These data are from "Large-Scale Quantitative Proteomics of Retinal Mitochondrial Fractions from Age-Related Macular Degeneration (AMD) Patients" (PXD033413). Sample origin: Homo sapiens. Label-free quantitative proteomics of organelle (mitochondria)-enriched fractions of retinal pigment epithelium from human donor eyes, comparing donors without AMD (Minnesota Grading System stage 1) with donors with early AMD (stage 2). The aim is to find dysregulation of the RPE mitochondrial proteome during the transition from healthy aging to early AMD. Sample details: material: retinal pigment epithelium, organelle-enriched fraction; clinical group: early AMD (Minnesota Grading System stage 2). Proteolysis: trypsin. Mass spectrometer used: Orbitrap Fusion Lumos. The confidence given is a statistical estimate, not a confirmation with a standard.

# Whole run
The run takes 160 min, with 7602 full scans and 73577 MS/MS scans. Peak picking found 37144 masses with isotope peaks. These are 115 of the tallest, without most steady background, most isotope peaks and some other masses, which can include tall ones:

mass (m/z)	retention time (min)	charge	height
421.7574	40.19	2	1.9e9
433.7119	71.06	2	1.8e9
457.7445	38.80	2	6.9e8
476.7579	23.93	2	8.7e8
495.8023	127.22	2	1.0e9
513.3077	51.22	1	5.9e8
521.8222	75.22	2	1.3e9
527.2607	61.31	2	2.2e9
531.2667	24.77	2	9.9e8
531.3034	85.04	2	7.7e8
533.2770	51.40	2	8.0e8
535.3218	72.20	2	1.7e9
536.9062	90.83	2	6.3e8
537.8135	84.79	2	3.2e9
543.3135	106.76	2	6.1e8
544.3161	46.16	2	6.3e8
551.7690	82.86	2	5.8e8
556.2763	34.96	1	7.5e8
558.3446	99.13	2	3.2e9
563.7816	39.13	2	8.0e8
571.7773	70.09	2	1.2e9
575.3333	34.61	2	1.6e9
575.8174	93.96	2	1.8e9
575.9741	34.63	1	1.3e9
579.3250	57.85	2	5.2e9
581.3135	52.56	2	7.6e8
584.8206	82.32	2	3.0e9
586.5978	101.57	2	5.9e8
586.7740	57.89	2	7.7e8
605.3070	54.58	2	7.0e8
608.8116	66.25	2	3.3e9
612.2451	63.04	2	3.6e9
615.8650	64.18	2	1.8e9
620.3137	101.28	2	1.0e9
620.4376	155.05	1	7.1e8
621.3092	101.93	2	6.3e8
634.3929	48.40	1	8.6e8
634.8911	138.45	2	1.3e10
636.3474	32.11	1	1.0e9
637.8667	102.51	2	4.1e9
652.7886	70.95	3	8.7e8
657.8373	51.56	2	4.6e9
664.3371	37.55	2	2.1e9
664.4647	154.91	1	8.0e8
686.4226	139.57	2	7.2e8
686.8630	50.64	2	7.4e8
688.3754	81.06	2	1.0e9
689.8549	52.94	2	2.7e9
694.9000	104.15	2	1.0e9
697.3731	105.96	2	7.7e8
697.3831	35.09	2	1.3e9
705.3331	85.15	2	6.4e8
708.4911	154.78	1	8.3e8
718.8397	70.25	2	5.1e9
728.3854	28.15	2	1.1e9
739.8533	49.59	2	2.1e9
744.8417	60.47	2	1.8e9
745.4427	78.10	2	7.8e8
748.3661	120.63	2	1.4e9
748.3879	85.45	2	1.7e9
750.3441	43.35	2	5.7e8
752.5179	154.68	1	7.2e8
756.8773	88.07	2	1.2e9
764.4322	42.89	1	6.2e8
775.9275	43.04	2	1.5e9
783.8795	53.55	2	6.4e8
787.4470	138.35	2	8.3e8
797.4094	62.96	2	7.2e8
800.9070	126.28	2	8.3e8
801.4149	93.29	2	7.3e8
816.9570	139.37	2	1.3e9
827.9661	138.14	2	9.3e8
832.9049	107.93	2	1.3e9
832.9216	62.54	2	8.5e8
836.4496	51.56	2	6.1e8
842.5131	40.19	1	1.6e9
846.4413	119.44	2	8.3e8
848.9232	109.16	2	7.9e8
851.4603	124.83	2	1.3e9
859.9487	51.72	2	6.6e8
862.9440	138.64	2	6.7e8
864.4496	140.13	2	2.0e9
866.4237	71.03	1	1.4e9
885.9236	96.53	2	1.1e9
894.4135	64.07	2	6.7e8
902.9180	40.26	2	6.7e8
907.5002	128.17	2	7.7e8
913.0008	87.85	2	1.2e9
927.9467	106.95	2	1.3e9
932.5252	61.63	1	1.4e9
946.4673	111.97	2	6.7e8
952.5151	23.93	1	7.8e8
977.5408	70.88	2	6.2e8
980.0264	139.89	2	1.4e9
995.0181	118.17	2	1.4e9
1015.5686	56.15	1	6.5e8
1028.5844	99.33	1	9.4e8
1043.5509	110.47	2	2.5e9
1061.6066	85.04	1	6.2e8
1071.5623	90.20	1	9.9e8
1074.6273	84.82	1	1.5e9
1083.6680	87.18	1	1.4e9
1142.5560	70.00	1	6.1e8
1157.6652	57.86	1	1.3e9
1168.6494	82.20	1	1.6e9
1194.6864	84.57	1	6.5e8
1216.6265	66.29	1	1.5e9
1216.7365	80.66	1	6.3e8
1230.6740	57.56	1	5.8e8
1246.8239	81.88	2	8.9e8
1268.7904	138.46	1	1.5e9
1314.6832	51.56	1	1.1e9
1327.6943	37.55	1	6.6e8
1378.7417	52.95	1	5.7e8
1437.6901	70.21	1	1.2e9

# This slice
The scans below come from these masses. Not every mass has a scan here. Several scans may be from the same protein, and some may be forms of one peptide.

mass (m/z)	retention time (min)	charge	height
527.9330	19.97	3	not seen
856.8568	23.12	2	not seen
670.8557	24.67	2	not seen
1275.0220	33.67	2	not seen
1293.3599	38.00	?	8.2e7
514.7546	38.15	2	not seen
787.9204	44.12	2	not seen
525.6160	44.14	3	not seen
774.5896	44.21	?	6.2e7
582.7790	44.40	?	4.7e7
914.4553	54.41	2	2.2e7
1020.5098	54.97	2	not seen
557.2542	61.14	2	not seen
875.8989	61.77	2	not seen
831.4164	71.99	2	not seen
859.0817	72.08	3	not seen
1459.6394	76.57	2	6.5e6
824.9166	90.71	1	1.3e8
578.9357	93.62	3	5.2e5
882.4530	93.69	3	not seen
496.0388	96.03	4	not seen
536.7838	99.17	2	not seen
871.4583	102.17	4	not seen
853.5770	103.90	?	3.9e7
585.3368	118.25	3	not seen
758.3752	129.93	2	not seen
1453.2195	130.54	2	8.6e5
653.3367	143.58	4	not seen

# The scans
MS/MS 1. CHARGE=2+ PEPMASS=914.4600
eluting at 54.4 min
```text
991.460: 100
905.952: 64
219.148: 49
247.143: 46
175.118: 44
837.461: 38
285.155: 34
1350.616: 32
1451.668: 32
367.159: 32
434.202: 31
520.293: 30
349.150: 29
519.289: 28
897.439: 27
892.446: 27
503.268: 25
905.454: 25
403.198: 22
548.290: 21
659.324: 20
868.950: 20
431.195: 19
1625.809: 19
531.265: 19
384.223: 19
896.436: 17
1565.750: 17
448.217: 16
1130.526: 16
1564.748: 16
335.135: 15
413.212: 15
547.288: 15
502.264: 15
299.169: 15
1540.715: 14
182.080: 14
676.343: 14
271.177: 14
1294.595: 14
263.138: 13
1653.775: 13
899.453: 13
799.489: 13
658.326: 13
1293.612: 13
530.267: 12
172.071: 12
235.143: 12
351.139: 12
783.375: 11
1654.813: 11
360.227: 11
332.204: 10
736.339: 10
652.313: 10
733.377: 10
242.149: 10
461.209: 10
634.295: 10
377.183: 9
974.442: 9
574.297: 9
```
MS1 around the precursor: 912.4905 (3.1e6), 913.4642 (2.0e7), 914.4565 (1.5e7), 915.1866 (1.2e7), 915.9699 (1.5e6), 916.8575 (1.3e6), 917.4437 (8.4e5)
Ranked matches:
1) FVLTGYRPASSGSGC[+57.0215]LR - probable, 90%
Source protein: Progestin and adipoQ receptor family member 4 (PAQR4, Q8N4S7)
Annotated peaks: 175.118 y1 | 736.339 y7 | 991.460 y10 | 247.143 b2 | 360.227 b3 | 837.461 b7 | 1540.715 b15 | 271.177 y2-17 | 974.442 y10-17 | 1130.526 y11-17 | 1350.616 y13-17 | 1451.668 y14-17 | 1564.748 y15-17 | 219.148 a2 | 905.454 p-18^2 | 905.952 p-17^2 | 1565.750 y15-17 iso1

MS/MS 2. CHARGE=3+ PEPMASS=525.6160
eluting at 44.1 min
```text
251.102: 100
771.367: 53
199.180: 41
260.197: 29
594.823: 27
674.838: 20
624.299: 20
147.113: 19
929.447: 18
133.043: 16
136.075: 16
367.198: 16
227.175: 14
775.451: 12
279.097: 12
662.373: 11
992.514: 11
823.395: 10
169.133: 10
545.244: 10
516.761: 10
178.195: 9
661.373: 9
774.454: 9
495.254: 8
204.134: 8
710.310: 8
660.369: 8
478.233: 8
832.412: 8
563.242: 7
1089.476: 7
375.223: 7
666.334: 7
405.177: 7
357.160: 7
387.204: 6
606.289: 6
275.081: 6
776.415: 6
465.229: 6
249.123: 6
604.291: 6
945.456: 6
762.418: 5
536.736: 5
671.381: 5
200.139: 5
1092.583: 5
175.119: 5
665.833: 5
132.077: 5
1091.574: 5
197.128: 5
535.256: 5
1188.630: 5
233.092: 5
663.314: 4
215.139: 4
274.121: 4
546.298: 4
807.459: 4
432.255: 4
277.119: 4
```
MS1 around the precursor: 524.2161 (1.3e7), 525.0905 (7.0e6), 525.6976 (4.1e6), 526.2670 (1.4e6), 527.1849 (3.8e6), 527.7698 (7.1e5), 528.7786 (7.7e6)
Ranked matches:
1) LLC[+57.0215]PVETHHIDIK - confident, 99%
Source protein: von Willebrand factor A domain-containing protein 8 (VWA8, A3KMH1)
Annotated peaks: 147.113 y1 | 260.197 y2 | 375.223 y3 | 762.418 y6 | 992.514 y8 | 1091.574 y9 | 546.298 y9^2 | 1188.630 y10 | 594.823 y10^2 | 674.838 y11^2 | 227.175 b2 | 387.204 b3 | 665.833 y11-18^2 | 199.180 a2 | 357.160 C[+57.0215]PV internal | 133.043 Imm-C(cam) | 666.334 y11-18^2 iso1 | 1092.583 y9 iso1
Looks chimeric with: DYFEQYGK [z=2] - 204.134 y2 | 279.097 b2 | 367.198 y3 | 495.254 y4 | 624.299 y5 | 771.367 y6

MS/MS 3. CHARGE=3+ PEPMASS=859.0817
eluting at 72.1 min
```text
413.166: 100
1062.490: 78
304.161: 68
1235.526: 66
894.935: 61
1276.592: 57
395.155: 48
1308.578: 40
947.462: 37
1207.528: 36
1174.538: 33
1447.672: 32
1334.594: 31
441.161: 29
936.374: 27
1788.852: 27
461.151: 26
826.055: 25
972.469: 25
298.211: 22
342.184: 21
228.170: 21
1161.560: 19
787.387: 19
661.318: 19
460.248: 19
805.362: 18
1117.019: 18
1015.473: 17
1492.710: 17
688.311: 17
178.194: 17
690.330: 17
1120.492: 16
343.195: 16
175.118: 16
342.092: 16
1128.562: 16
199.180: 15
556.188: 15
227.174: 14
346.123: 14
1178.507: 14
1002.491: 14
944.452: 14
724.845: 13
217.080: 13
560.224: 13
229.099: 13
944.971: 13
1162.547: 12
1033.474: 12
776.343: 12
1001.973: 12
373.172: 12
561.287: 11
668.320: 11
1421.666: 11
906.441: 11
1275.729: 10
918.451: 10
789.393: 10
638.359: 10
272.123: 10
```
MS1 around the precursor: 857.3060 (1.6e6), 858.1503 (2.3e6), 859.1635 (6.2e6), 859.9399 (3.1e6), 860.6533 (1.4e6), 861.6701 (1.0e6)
Ranked matches:
1) VKDTEDVPMILVGNKC[+57.0215]DLEDER - confident, 99%
Source protein: Ras-related protein Rap-1A (RAP1A, P62834)
Annotated peaks: 175.118 y1 | 304.161 y2 | 661.318 y5 | 776.343 y6 | 936.374 y7 | 1178.507 y9 | 1235.526 y10 | 1334.594 y11 | 1447.672 y12 | 1788.852 y15 | 894.935 y15^2 | 944.452 y16^2 | 1001.973 y17^2 | 1117.019 y19^2 | 1174.538 y20^2 | 826.055 y21^3 | 228.170 b2 | 343.195 b3 | 688.311 b6 | 787.387 b7 | 1015.473 b9 | 1128.562 b10 | 342.184 PMI internal | 346.123 DTE internal | 461.151 DTED internal

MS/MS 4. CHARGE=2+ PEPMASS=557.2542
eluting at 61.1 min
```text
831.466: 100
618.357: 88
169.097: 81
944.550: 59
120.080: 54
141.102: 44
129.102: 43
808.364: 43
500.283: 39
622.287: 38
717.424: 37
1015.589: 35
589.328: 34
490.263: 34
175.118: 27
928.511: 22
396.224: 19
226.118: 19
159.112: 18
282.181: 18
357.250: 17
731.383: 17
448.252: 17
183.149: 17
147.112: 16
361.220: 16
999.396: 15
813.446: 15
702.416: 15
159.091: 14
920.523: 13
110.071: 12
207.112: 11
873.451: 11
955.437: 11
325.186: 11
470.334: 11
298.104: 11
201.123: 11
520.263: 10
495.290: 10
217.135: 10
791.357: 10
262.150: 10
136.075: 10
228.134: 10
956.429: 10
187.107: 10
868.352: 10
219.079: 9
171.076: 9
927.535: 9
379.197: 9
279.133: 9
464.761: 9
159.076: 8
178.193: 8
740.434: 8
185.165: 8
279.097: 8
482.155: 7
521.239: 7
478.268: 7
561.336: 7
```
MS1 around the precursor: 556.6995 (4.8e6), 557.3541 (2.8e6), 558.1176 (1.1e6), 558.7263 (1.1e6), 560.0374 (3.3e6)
Ranked matches:
1) ASFWTNMEK - probable, 90%
Source protein: Conserved oligomeric Golgi complex subunit 5 (COG5, Q9UP83)
Annotated peaks: 147.112 y1 | 521.239 y4 | 622.287 y5 | 808.364 y6 | 955.437 y7 | 159.076 b2 | 129.102 y1-18 | 120.080 Imm-F | 159.091 Imm-W
Looks chimeric with: LANPVTTIQR [z=2] - 175.118 y1 | 396.224 b4 | 495.290 b5 | 618.357 y5 | 717.424 y6

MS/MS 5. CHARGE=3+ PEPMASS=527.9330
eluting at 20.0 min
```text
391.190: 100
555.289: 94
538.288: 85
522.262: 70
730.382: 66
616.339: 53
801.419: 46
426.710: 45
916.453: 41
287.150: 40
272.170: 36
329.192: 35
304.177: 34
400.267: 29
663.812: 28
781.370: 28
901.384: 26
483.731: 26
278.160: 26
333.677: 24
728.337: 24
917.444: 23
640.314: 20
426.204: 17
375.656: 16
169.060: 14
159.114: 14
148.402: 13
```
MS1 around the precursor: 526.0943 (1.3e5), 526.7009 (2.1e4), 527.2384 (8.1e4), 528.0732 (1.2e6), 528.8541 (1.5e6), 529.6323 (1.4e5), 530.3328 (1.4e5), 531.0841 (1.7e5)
Ranked matches:
1) DHQRSR[+0.9840]ANGVPTSR - unlikely, 35%
2) DHQ[+0.9840]RSRANGVPTSR - unlikely, 10%
Positional isomers that this scan does not fully resolve.
Source protein: Solute carrier family 15 member 4 (SLC15A4, Q8N697), if the peptide is right
Annotated peaks (best match): 616.339 y6 | 730.382 y7 | 801.419 y8 | 781.370 b6 | 391.190 b6^2 | 426.710 b7^2 | 483.731 b8^2 | 522.262 p-17^3

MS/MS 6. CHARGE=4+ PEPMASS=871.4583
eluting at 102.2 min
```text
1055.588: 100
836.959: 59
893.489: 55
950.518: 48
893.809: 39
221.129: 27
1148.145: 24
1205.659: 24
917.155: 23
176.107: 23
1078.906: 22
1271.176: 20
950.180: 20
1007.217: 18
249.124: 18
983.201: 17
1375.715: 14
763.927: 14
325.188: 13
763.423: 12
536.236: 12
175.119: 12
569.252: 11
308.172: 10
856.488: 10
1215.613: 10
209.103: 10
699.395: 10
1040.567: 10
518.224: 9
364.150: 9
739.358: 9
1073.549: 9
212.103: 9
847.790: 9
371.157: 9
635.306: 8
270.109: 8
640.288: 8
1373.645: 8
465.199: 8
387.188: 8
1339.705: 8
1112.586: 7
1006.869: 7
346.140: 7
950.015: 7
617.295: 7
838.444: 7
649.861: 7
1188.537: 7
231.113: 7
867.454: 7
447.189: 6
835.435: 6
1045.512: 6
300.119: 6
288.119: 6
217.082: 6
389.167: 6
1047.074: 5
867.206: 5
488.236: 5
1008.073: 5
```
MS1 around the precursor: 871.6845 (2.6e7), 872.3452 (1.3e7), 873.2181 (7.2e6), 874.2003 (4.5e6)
Ranked matches:
1) FTDTAVVAHMDGKPNLIFQVANTRPSPLTSVR - confident, 99%
Source protein: Inward rectifier potassium channel 13 (KCNJ13, O60928)
Annotated peaks: 175.119 y1 | 856.488 y8 | 649.861 y12^2 | 699.395 y13^2 | 763.423 y14^2 | 836.959 y15^2 | 893.489 y16^2 | 1055.588 y19^2 | 1148.145 y21^2 | 1205.659 y22^2 | 1271.176 y23^2 | 847.790 y23^3 | 1339.705 y24^2 | 917.155 y25^3 | 950.180 y26^3 | 983.201 y27^3 | 1006.869 y28^3 | 1040.567 y29^3 | 1078.906 y30^3 | 1112.586 y31^3 | 249.124 b2 | 364.150 b3 | 465.199 b4 | 536.236 b5 | 635.306 b6 | 1188.537 b11 | 1373.645 b13 | 1047.074 y19-17^2 | 231.113 b2-18 | 346.140 b3-18 | 447.189 b4-18 | 518.224 b5-18 | 617.295 b6-18 | 221.129 a2 | 867.206 p-17^4 | 209.103 AH internal | 212.103 PN internal | 217.082 TD internal | 270.109 DTA-18 internal | 288.119 DTA internal | 308.172 VAH internal | 325.188 PNL internal | 387.188 DTAV internal | 389.167 TDTA internal | 763.927 y14^2 iso1 | 867.454 p-17^4 iso1 | 950.518 y26^3 iso1

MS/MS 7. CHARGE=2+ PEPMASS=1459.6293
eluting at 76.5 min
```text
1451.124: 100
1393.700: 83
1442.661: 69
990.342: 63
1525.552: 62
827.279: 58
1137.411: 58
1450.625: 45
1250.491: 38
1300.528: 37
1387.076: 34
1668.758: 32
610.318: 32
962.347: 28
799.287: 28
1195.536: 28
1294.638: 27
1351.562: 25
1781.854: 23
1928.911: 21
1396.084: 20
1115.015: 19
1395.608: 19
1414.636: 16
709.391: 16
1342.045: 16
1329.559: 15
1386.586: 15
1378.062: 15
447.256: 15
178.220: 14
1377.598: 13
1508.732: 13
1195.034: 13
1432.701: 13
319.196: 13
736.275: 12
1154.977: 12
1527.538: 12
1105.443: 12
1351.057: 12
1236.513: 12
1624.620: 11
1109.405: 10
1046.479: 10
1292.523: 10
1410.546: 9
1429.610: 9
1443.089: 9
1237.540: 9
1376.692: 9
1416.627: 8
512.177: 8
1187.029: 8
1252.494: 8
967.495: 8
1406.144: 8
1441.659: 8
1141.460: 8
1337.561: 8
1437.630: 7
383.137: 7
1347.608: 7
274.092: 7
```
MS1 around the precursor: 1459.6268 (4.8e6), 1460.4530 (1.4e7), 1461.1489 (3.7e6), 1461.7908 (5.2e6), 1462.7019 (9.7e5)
Ranked matches:
1) [-17.0265]-QMGTEC[+57.0215]HYFIC[+57.0215]DVGNREEVYQTAK - confident, 99%
Source protein: Short-chain dehydrogenase/reductase 3 (DHRS3, O75911)
Annotated peaks: 319.196 y3 | 447.256 y4 | 610.318 y5 | 709.391 y6 | 1294.638 y11 | 1393.700 y12 | 1508.732 y13 | 1668.758 y14 | 1781.854 y15 | 1928.911 y16 | 1046.479 y17^2 | 1115.015 y18^2 | 1195.034 y19^2 | 827.279 b7 | 990.342 b8 | 1137.411 b9 | 1250.491 b10 | 1525.552 b12 | 1624.620 b13 | 1105.443 b18^2 | 1154.977 b19^2 | 1236.513 b20^2 | 1300.528 b21^2 | 1351.057 b22^2 | 1386.586 b23^2 | 1376.692 y12-17 | 1395.608 y23-17^2 | 383.137 b4-18 | 512.177 b5-18 | 1342.045 b22-18^2 | 1378.062 b23-17^2 | 799.287 a7 | 962.347 a8 | 1450.625 p-18^2 | 1451.124 p-17^2 | 1195.536 y19^2 iso1 | 1351.562 b22^2 iso1 | 1387.076 b23^2 iso1

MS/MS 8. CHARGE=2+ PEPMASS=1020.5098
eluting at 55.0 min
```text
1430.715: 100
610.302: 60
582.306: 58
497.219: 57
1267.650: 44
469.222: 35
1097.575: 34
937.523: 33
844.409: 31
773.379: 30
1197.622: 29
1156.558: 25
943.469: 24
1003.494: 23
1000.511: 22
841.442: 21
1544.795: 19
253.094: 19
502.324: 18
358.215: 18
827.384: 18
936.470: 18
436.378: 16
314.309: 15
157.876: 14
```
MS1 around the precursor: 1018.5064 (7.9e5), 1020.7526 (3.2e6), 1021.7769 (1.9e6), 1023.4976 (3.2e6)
Ranked matches:
1) LMDHIYAVC[+57.0215]GQVQHLQK - probable, 90%
Source protein: Conserved oligomeric Golgi complex subunit 5 (COG5, Q9UP83)
Annotated peaks: 937.523 y8 | 1267.650 y11 | 1430.715 y12 | 497.219 b4 | 610.302 b5 | 773.379 b6 | 844.409 b7 | 943.469 b8 | 469.222 a4 | 582.306 a5 | 253.094 DH internal

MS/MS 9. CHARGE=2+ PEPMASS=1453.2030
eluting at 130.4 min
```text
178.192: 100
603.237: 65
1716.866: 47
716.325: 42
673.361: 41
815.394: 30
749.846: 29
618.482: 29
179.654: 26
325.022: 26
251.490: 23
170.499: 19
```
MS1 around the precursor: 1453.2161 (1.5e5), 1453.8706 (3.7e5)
Ranked matches:
1) [-17.0265]-QNYVDLVSSLSPSLESSSQVEPGTDRK - possible, 60%
Source protein: Enoyl-CoA delta isomerase 2 (ECI2, O75521), if the peptide is right
Annotated peaks: 673.361 y6 | 603.237 b5 | 716.325 b6 | 815.394 b7

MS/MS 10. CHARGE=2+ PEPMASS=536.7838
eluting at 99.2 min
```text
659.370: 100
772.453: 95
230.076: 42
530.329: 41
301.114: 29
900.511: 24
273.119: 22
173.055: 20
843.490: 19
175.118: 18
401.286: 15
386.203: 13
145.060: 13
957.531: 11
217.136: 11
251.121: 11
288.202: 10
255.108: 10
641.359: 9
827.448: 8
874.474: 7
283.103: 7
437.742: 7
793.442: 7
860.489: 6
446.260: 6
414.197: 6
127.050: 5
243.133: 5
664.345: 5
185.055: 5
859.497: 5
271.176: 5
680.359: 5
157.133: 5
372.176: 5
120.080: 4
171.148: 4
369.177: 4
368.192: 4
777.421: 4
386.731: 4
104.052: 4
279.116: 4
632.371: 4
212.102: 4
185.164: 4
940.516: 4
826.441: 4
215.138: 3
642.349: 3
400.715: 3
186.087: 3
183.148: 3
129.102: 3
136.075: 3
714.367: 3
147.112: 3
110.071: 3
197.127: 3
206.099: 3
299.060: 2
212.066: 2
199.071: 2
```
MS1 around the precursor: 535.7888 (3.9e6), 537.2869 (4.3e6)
Ranked matches:
1) N[+0.9840]GGALEELIR - confident, 99%
Source protein: Dehydrogenase/reductase SDR family member 7B (DHRS7B, Q6IAN0)
Annotated peaks: 175.118 y1 | 288.202 y2 | 401.286 y3 | 530.329 y4 | 659.370 y5 | 772.453 y6 | 386.731 y6^2 | 843.490 y7 | 900.511 y8 | 957.531 y9 | 173.055 b2 | 230.076 b3 | 301.114 b4 | 414.197 b5 | 271.176 y2-17 | 641.359 y5-18 | 642.349 y5-17 | 212.066 b3-18 | 283.103 b4-18 | 145.060 a2 | 273.119 a4 | 386.203 a5 | 186.087 GGA internal | 215.138 LE-28 internal | 243.133 LE internal | 372.176 LEE internal

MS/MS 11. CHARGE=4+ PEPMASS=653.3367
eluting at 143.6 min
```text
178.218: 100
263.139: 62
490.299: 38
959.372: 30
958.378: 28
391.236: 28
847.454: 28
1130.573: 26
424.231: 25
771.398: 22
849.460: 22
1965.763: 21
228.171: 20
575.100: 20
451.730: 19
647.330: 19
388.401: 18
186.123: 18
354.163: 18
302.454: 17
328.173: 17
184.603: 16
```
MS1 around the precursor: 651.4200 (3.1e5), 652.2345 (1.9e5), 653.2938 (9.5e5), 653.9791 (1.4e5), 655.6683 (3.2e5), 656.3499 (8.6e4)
Ranked matches: unidentified

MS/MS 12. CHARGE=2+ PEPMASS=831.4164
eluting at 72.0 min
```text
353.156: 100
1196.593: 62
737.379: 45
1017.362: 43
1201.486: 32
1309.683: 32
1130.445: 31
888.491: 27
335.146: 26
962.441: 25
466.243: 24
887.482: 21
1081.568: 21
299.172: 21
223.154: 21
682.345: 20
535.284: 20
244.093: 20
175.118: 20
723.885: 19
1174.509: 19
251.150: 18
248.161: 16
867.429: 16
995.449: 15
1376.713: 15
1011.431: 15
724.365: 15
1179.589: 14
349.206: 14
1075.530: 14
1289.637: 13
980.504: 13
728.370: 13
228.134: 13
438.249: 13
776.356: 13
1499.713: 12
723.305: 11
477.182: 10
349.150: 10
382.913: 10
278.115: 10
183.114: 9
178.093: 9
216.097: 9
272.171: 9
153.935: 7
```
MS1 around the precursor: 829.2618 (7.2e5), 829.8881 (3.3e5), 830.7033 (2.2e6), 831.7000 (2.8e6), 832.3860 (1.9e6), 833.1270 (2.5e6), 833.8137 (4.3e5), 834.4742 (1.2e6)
Ranked matches:
1) SQHIN[+0.9840]TLGQFWTTK - confident, 99%
Source protein: Short-chain dehydrogenase/reductase 3 (DHRS3, O75911)
Annotated peaks: 248.161 y2 | 349.206 y3 | 535.284 y4 | 682.345 y5 | 867.429 y7 | 980.504 y8 | 1081.568 y9 | 1196.593 y10 | 1309.683 y11 | 723.885 y12^2 | 216.097 b2 | 353.156 b3 | 466.243 b4 | 1179.589 y10-17 | 335.146 b3-18 | 223.154 HI-28 internal | 251.150 HI internal | 299.172 LGQ internal

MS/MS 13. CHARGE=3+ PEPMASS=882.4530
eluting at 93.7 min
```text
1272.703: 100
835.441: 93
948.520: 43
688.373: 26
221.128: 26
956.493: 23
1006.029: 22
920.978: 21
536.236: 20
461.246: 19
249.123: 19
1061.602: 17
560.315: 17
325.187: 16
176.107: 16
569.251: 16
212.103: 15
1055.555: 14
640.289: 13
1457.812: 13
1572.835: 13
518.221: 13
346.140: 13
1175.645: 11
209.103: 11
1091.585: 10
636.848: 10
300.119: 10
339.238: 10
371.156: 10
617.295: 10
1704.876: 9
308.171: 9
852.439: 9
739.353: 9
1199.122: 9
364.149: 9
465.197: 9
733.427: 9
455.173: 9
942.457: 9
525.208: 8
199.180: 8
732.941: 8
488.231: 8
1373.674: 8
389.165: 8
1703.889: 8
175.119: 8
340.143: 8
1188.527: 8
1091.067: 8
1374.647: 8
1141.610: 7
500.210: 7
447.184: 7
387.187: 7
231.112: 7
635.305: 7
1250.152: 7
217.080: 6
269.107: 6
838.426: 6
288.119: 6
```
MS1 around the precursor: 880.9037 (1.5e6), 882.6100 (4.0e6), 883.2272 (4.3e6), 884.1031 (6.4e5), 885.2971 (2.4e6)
Compared with scan 6, this peptide measures about 837.47 Da lighter. The peaks in common include scan 6's b2, b3, b4, b5, b6, b11, b13 and y1. Moved by the same mass, divided by the ion's charge: that scan's y19^2 to 636.848 (y11^2 here), y23^2 to 852.439 (y15^2 here), y24^2 to 920.978 (y16^2 here).
Ranked matches:
1) FTDTAVVAHMDGKPNLIFQVANTR - confident, 99%
Source protein: Inward rectifier potassium channel 13 (KCNJ13, O60928)
Annotated peaks: 175.119 y1 | 461.246 y4 | 560.315 y5 | 688.373 y6 | 835.441 y7 | 948.520 y8 | 1061.602 y9 | 1175.645 y10 | 1272.703 y11 | 636.848 y11^2 | 1457.812 y13 | 1572.835 y14 | 1703.889 y15 | 852.439 y15^2 | 920.978 y16^2 | 956.493 y17^2 | 1006.029 y18^2 | 1055.555 y19^2 | 1091.067 y20^2 | 1141.610 y21^2 | 1199.122 y22^2 | 249.123 b2 | 364.149 b3 | 465.197 b4 | 536.236 b5 | 635.305 b6 | 942.457 b9 | 1188.527 b11 | 1373.674 b13 | 231.112 b2-18 | 346.140 b3-18 | 447.184 b4-18 | 518.221 b5-18 | 617.295 b6-18 | 221.128 a2 | 209.103 AH internal | 212.103 PN internal | 217.080 TD internal | 269.107 HM internal | 288.119 DTA internal | 308.171 VAH internal | 325.187 PNL internal | 340.143 AHM internal | 387.187 DTAV internal | 389.165 TDTA internal | 455.173 AHMD internal

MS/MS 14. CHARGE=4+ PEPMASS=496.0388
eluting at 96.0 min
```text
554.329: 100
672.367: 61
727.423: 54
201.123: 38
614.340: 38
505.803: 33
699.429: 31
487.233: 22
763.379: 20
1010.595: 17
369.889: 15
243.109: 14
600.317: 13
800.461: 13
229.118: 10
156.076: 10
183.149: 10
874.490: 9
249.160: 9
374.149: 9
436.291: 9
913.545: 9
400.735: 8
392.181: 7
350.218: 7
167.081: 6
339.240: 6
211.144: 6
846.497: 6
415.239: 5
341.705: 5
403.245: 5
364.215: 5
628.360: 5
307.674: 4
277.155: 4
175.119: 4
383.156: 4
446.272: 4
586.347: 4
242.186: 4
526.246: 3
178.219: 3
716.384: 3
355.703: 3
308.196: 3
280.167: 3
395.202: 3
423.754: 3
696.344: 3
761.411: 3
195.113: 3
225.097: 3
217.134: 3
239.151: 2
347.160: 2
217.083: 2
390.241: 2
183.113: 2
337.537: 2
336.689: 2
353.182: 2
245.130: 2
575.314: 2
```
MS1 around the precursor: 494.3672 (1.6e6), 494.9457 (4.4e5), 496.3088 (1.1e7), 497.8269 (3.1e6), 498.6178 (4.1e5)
Ranked matches:
1) VRFPNLFPPLKPETVAR - confident, 99%
Source protein: Short-chain dehydrogenase/reductase 3 (DHRS3, O75911)
Annotated peaks: 175.119 y1 | 446.272 y4 | 575.314 y5 | 672.367 y6 | 336.689 y6^2 | 800.461 y7 | 400.735 y7^2 | 913.545 y8 | 1010.595 y9 | 505.803 y9^2 | 337.537 y9^3 | 554.329 y10^2 | 369.889 y10^3 | 403.245 b3 | 614.340 b5 | 307.674 b5^2 | 727.423 b6 | 364.215 b6^2 | 874.490 b7 | 239.151 b2-17 | 355.703 b6-17^2 | 586.347 a5 | 699.429 a6 | 846.497 a7 | 183.113 TV-18 internal | 183.149 PL-28 internal | 195.113 PP internal | 201.123 TV internal | 211.144 PL internal | 217.134 FP-28 internal | 242.186 LK internal | 245.130 FP internal | 308.196 PPL internal | 339.240 PLK internal | 436.291 PPLK internal

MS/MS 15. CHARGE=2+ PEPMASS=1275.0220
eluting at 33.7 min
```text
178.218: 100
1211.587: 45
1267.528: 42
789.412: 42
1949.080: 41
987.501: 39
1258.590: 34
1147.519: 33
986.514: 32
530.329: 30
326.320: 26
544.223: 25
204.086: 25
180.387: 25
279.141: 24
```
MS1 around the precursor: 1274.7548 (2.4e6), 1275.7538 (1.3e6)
Ranked matches:
1) HYC[+57.0215]NHNEDAGVTC[+57.0215]SDGSDLELR - possible, 60%
Source protein: Scavenger receptor cysteine-rich type 1 protein M130 (CD163, Q86VB7), if the peptide is right
Annotated peaks: 530.329 y4 | 789.412 y7

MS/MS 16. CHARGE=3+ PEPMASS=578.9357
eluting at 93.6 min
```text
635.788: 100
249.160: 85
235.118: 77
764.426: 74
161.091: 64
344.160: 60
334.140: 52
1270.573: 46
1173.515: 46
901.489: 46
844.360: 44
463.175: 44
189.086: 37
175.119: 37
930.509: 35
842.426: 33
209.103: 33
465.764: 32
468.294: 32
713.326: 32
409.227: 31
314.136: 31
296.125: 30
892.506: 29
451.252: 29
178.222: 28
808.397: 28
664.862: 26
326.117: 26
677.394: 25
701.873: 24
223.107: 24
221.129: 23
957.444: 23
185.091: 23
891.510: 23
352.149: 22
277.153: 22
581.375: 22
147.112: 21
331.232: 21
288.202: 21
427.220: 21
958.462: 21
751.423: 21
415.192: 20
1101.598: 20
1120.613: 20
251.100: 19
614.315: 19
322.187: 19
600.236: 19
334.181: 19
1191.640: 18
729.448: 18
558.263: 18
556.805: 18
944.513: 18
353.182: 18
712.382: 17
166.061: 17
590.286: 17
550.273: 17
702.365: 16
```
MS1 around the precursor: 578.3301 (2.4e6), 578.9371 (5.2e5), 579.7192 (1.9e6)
Ranked matches:
1) TSYLPSEIMLHHC[+57.0215]F - confident, 99%
Source protein: Inward rectifier potassium channel 13 (KCNJ13, O60928)
Annotated peaks: 326.117 y2 | 463.175 y3 | 600.236 y4 | 713.326 y5 | 844.360 y6 | 957.444 y7 | 1173.515 y9 | 1270.573 y10 | 635.788 y10^2 | 189.086 b2 | 352.149 b3 | 334.140 b3-18 | 161.091 a2 | 296.125 PSE-18 internal | 314.136 PSE internal | 427.220 LPSE internal | 558.263 PSEIM internal

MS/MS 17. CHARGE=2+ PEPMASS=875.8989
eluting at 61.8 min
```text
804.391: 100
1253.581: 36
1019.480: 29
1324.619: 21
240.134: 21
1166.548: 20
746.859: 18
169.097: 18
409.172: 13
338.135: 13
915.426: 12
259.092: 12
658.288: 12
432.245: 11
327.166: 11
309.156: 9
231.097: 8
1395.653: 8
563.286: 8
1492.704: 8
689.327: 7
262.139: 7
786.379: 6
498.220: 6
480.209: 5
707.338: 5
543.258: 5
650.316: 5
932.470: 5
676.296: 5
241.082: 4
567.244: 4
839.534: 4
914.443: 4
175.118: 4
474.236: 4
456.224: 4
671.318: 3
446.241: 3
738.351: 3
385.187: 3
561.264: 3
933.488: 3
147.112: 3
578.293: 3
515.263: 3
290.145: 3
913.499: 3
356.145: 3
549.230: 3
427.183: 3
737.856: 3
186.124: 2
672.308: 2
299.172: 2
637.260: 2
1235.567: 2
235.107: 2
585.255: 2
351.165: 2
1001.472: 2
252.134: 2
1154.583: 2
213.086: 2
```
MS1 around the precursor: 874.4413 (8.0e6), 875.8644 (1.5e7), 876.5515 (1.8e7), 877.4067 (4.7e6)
Ranked matches:
1) LASPSEETWITC[+57.0215]DNK - possible, 60%
Source protein: Scavenger receptor cysteine-rich type 1 protein M130 (CD163, Q86VB7), if the peptide is right
Annotated peaks: 147.112 y1 | 637.260 y5 | 1001.472 b9 | 1019.480 y8-18

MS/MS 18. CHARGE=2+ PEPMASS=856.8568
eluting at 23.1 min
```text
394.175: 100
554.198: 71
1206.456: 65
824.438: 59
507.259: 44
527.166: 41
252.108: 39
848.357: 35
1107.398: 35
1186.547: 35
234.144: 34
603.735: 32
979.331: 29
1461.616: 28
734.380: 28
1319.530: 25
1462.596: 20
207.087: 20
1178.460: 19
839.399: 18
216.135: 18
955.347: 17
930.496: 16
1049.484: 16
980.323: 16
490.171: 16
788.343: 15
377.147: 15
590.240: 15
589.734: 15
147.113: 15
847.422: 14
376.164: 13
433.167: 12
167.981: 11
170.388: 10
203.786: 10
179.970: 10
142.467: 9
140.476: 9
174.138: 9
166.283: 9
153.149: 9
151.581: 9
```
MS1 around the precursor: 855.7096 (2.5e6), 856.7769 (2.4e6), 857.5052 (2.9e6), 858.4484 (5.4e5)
Ranked matches:
1) HNC[+57.0215]DHAEDAGVIC[+57.0215]SK - confident, 99%
Source protein: Scavenger receptor cysteine-rich type 1 protein M130 (CD163, Q86VB7)
Annotated peaks: 147.113 y1 | 234.144 y2 | 394.175 y3 | 507.259 y4 | 734.380 y7 | 1049.484 y10 | 1186.547 y11 | 1461.616 y13 | 252.108 b2 | 527.166 b4 | 979.331 b8 | 490.171 b8^2 | 1107.398 b10 | 554.198 b10^2 | 1206.456 b11 | 603.735 b11^2 | 1319.530 b12 | 216.135 y2-18 | 376.164 y3-18 | 377.147 y3-17 | 1178.460 a11 | 848.357 p-17^2

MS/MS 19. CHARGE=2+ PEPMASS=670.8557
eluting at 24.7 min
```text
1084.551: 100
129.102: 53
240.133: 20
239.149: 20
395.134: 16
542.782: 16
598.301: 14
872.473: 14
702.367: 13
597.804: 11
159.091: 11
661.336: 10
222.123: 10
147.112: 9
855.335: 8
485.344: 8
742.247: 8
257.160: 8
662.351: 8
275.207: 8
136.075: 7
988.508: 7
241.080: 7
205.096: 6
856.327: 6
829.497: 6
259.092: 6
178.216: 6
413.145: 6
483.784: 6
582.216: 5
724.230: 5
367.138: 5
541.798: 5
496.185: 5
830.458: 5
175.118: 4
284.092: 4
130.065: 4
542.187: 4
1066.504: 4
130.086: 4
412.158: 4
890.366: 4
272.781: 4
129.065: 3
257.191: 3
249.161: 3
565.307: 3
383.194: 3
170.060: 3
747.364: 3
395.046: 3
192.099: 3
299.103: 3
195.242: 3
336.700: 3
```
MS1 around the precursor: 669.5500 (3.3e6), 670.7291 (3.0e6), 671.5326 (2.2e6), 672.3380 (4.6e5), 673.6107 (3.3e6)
Ranked matches:
1) KQPDAVHNIYR - confident, 99%
Source protein: Oxysterol-binding protein-related protein 1 (OSBPL1A, Q9BXW6)
Annotated peaks: 175.118 y1 | 565.307 y4 | 702.367 y5 | 872.473 y7 | 1084.551 y9 | 542.782 y9^2 | 257.160 b2 | 597.804 y10-18^2 | 598.301 y10-17^2 | 239.149 b2-18 | 240.133 b2-17 | 662.351 p-17^2 | 383.194 PDAV internal | 136.075 Imm-Y

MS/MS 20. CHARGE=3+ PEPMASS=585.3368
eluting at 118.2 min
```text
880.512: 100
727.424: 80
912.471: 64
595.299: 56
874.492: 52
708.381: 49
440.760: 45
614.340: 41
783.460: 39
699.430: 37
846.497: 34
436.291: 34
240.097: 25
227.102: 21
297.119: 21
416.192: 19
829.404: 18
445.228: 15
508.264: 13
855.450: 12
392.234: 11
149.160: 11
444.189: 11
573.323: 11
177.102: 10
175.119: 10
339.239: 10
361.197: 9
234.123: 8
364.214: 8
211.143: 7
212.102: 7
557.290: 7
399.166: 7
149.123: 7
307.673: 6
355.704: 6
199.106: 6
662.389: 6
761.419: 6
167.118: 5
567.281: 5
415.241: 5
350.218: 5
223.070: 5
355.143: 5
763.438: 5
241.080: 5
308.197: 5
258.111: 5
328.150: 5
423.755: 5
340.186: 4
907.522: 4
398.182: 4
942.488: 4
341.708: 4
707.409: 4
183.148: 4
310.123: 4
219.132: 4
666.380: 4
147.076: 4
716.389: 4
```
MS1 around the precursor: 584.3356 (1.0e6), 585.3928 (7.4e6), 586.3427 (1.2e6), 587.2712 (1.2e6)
Against scan 14, this peptide measures about 227.14 Da lighter. Shared peaks include that scan's b5, b5^2, b6, b6^2 and b7. Moved by the same mass, divided by the ion's charge: scan 14's y4 to 219.132 (y2 here), y6 to 445.228 (y4 here), y7 to 573.323 (y5 here), y9 to 783.460 (y7 here), y9^2 to 392.234 (y7^2 here).
Ranked matches:
1) VRFPNLFPPLKPETV - confident, 99%
Source protein: Short-chain dehydrogenase/reductase 3 (DHRS3, O75911)
Annotated peaks: 219.132 y2 | 445.228 y4 | 573.323 y5 | 783.460 y7 | 392.234 y7^2 | 880.512 y8 | 440.760 y8^2 | 614.340 b5 | 307.673 b5^2 | 727.424 b6 | 364.214 b6^2 | 874.492 b7 | 355.704 b6-17^2 | 699.430 a6 | 846.497 a7 | 183.148 PL-28 internal | 199.106 PE-28 internal | 211.143 PL internal | 212.102 PN internal | 227.102 PE internal | 308.197 PPL internal | 328.150 PET internal | 339.239 PLK internal | 436.291 PPLK internal | 662.389 PPLKPE internal | 666.380 PLKPET internal

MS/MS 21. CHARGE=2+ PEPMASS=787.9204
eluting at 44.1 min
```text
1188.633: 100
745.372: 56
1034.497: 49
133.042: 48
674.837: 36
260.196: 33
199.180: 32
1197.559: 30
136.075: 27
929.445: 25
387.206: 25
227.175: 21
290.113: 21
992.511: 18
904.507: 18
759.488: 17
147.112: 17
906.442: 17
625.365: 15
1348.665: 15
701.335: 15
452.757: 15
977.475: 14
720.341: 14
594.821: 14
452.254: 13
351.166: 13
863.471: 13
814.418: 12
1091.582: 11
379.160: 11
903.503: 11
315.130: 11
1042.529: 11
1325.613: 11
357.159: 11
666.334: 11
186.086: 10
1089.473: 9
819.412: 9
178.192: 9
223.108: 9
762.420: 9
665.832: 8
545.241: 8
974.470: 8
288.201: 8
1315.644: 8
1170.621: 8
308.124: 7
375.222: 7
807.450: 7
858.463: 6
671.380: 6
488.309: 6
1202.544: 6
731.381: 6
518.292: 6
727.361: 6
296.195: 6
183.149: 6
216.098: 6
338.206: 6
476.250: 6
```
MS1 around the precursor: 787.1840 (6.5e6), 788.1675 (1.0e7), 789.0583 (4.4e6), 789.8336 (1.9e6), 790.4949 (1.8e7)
The same neutral mass as scan 2, at another charge and at about the same time. Shared peaks include that scan's y2, y3, y6, y8, y9, y10, y10^2 and y11^2.
Ranked matches:
1) LLC[+57.0215]PVETHHIDIK - confident, 99%
Source protein: von Willebrand factor A domain-containing protein 8 (VWA8, A3KMH1)
Annotated peaks: 147.112 y1 | 260.196 y2 | 375.222 y3 | 488.309 y4 | 625.365 y5 | 762.420 y6 | 863.471 y7 | 992.511 y8 | 1091.582 y9 | 1188.633 y10 | 594.821 y10^2 | 1348.665 y11 | 674.837 y11^2 | 731.381 y12^2 | 227.175 b2 | 387.206 b3 | 1315.644 b11 | 1170.621 y10-18 | 665.832 y11-18^2 | 199.180 a2 | 357.159 C[+57.0215]PV internal | 701.335 PVETHH internal | 133.042 Imm-C(cam) | 666.334 y11-18^2 iso1
Looks chimeric with: YSGAYGASVSDEELK [z=2] - 308.124 b3 | 379.160 b4 | 720.341 y6 | 819.412 y7 | 906.442 y8 | 977.475 y9 | 1034.497 y10 | 1197.559 y11 | 1325.613 y13

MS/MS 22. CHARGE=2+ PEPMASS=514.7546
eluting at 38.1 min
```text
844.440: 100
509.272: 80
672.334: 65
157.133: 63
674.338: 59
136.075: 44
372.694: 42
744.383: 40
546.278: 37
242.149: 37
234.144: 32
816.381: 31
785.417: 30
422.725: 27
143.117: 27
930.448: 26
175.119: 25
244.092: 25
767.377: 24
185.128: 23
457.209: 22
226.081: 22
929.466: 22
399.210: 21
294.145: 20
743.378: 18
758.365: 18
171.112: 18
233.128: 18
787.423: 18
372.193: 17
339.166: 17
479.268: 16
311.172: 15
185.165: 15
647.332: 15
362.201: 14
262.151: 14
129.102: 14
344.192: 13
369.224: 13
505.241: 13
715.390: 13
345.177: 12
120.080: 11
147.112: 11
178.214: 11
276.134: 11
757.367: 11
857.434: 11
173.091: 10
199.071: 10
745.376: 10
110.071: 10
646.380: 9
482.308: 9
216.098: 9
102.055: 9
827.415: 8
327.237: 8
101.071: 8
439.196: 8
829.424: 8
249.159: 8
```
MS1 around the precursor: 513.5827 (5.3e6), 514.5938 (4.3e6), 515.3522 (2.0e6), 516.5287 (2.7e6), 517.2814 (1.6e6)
Ranked matches:
1) ENLYFQSK - confident, 99%
Source protein: Alpha-catulin (CTNNAL1, Q9UBT7)
Annotated peaks: 147.112 y1 | 234.144 y2 | 362.201 y3 | 509.272 y4 | 672.334 y5 | 785.417 y6 | 244.092 b2 | 129.102 y1-18 | 344.192 y3-18 | 345.177 y3-17 | 226.081 b2-18 | 339.166 b3-18 | 102.055 a1 | 216.098 a2 | 439.196 YFQ internal | 101.071 Imm-Q | 120.080 Imm-F | 136.075 Imm-Y

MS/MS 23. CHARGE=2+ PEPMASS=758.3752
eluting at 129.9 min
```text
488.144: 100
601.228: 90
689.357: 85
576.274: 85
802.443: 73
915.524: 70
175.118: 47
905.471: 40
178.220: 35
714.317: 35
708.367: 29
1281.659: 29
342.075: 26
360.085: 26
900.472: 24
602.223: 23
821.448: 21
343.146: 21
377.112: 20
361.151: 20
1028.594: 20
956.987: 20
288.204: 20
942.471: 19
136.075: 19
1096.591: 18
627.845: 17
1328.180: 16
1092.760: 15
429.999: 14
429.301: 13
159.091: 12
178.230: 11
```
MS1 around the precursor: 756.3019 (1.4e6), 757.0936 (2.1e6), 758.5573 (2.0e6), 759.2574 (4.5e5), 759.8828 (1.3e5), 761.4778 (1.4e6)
Ranked matches:
1) C[+39.9949]TDQLLLLGQTDR - likely, 70%
Source protein: WD repeat-containing protein 11 (WDR11, Q9BZH6), if the peptide is right
Annotated peaks: 175.118 y1 | 576.274 y5 | 689.357 y6 | 802.443 y7 | 915.524 y8 | 360.085 b3 | 488.144 b4 | 601.228 b5 | 714.317 b6 | 342.075 b3-18

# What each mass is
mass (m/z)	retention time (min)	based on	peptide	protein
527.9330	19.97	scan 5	DHQRSR[+0.9840]ANGVPTSR (only a guess)	SLC15A4, if the peptide is right
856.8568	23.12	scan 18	HNC[+57.0215]DHAEDAGVIC[+57.0215]SK	CD163
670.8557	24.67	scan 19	KQPDAVHNIYR	OSBPL1A
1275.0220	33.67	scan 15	HYC[+57.0215]NHNEDAGVTC[+57.0215]SDGSDLELR (uncertain)	CD163, if the peptide is right
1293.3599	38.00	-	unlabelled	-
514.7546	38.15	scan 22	ENLYFQSK	CTNNAL1
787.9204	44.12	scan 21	LLC[+57.0215]PVETHHIDIK	VWA8
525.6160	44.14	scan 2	LLC[+57.0215]PVETHHIDIK	VWA8
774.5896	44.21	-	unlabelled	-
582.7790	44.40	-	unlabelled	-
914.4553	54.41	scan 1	FVLTGYRPASSGSGC[+57.0215]LR	PAQR4
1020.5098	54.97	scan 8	LMDHIYAVC[+57.0215]GQVQHLQK	COG5
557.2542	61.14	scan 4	ASFWTNMEK	COG5
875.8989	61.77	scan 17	LASPSEETWITC[+57.0215]DNK (uncertain)	CD163, if the peptide is right
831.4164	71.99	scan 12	SQHIN[+0.9840]TLGQFWTTK	DHRS3
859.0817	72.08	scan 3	VKDTEDVPMILVGNKC[+57.0215]DLEDER	RAP1A
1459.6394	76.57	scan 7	[-17.0265]-QMGTEC[+57.0215]HYFIC[+57.0215]DVGNREEVYQTAK	DHRS3
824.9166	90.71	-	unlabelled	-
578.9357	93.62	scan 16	TSYLPSEIMLHHC[+57.0215]F	KCNJ13
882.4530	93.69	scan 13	FTDTAVVAHMDGKPNLIFQVANTR	KCNJ13
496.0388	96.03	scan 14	VRFPNLFPPLKPETVAR	DHRS3
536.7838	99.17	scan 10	N[+0.9840]GGALEELIR	DHRS7B
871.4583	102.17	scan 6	FTDTAVVAHMDGKPNLIFQVANTRPSPLTSVR	KCNJ13
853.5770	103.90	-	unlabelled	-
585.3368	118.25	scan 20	VRFPNLFPPLKPETV	DHRS3
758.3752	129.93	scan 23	C[+39.9949]TDQLLLLGQTDR (uncertain)	WDR11, if the peptide is right
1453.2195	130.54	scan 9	[-17.0265]-QNYVDLVSSLSPSLESSSQVEPGTDRK (uncertain)	ECI2, if the peptide is right
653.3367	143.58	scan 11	unlabelled	-

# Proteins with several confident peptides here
- Scans 4 and 8: 2 peptides of Conserved oligomeric Golgi complex subunit 5 (COG5, Q9UP83). These scans cover residues 328-353 of its 860 residues.
- Scans 6, 13 and 16: 3 peptides of Inward rectifier potassium channel 13 (KCNJ13, O60928). These scans cover residues 172-203 and 286-299 of its 360 residues.
- Scans 7, 12, 14 and 20: 4 peptides of Short-chain dehydrogenase/reductase 3 (DHRS3, O75911). These scans cover residues 85-108, 143-156 and 232-248 of its 302 residues.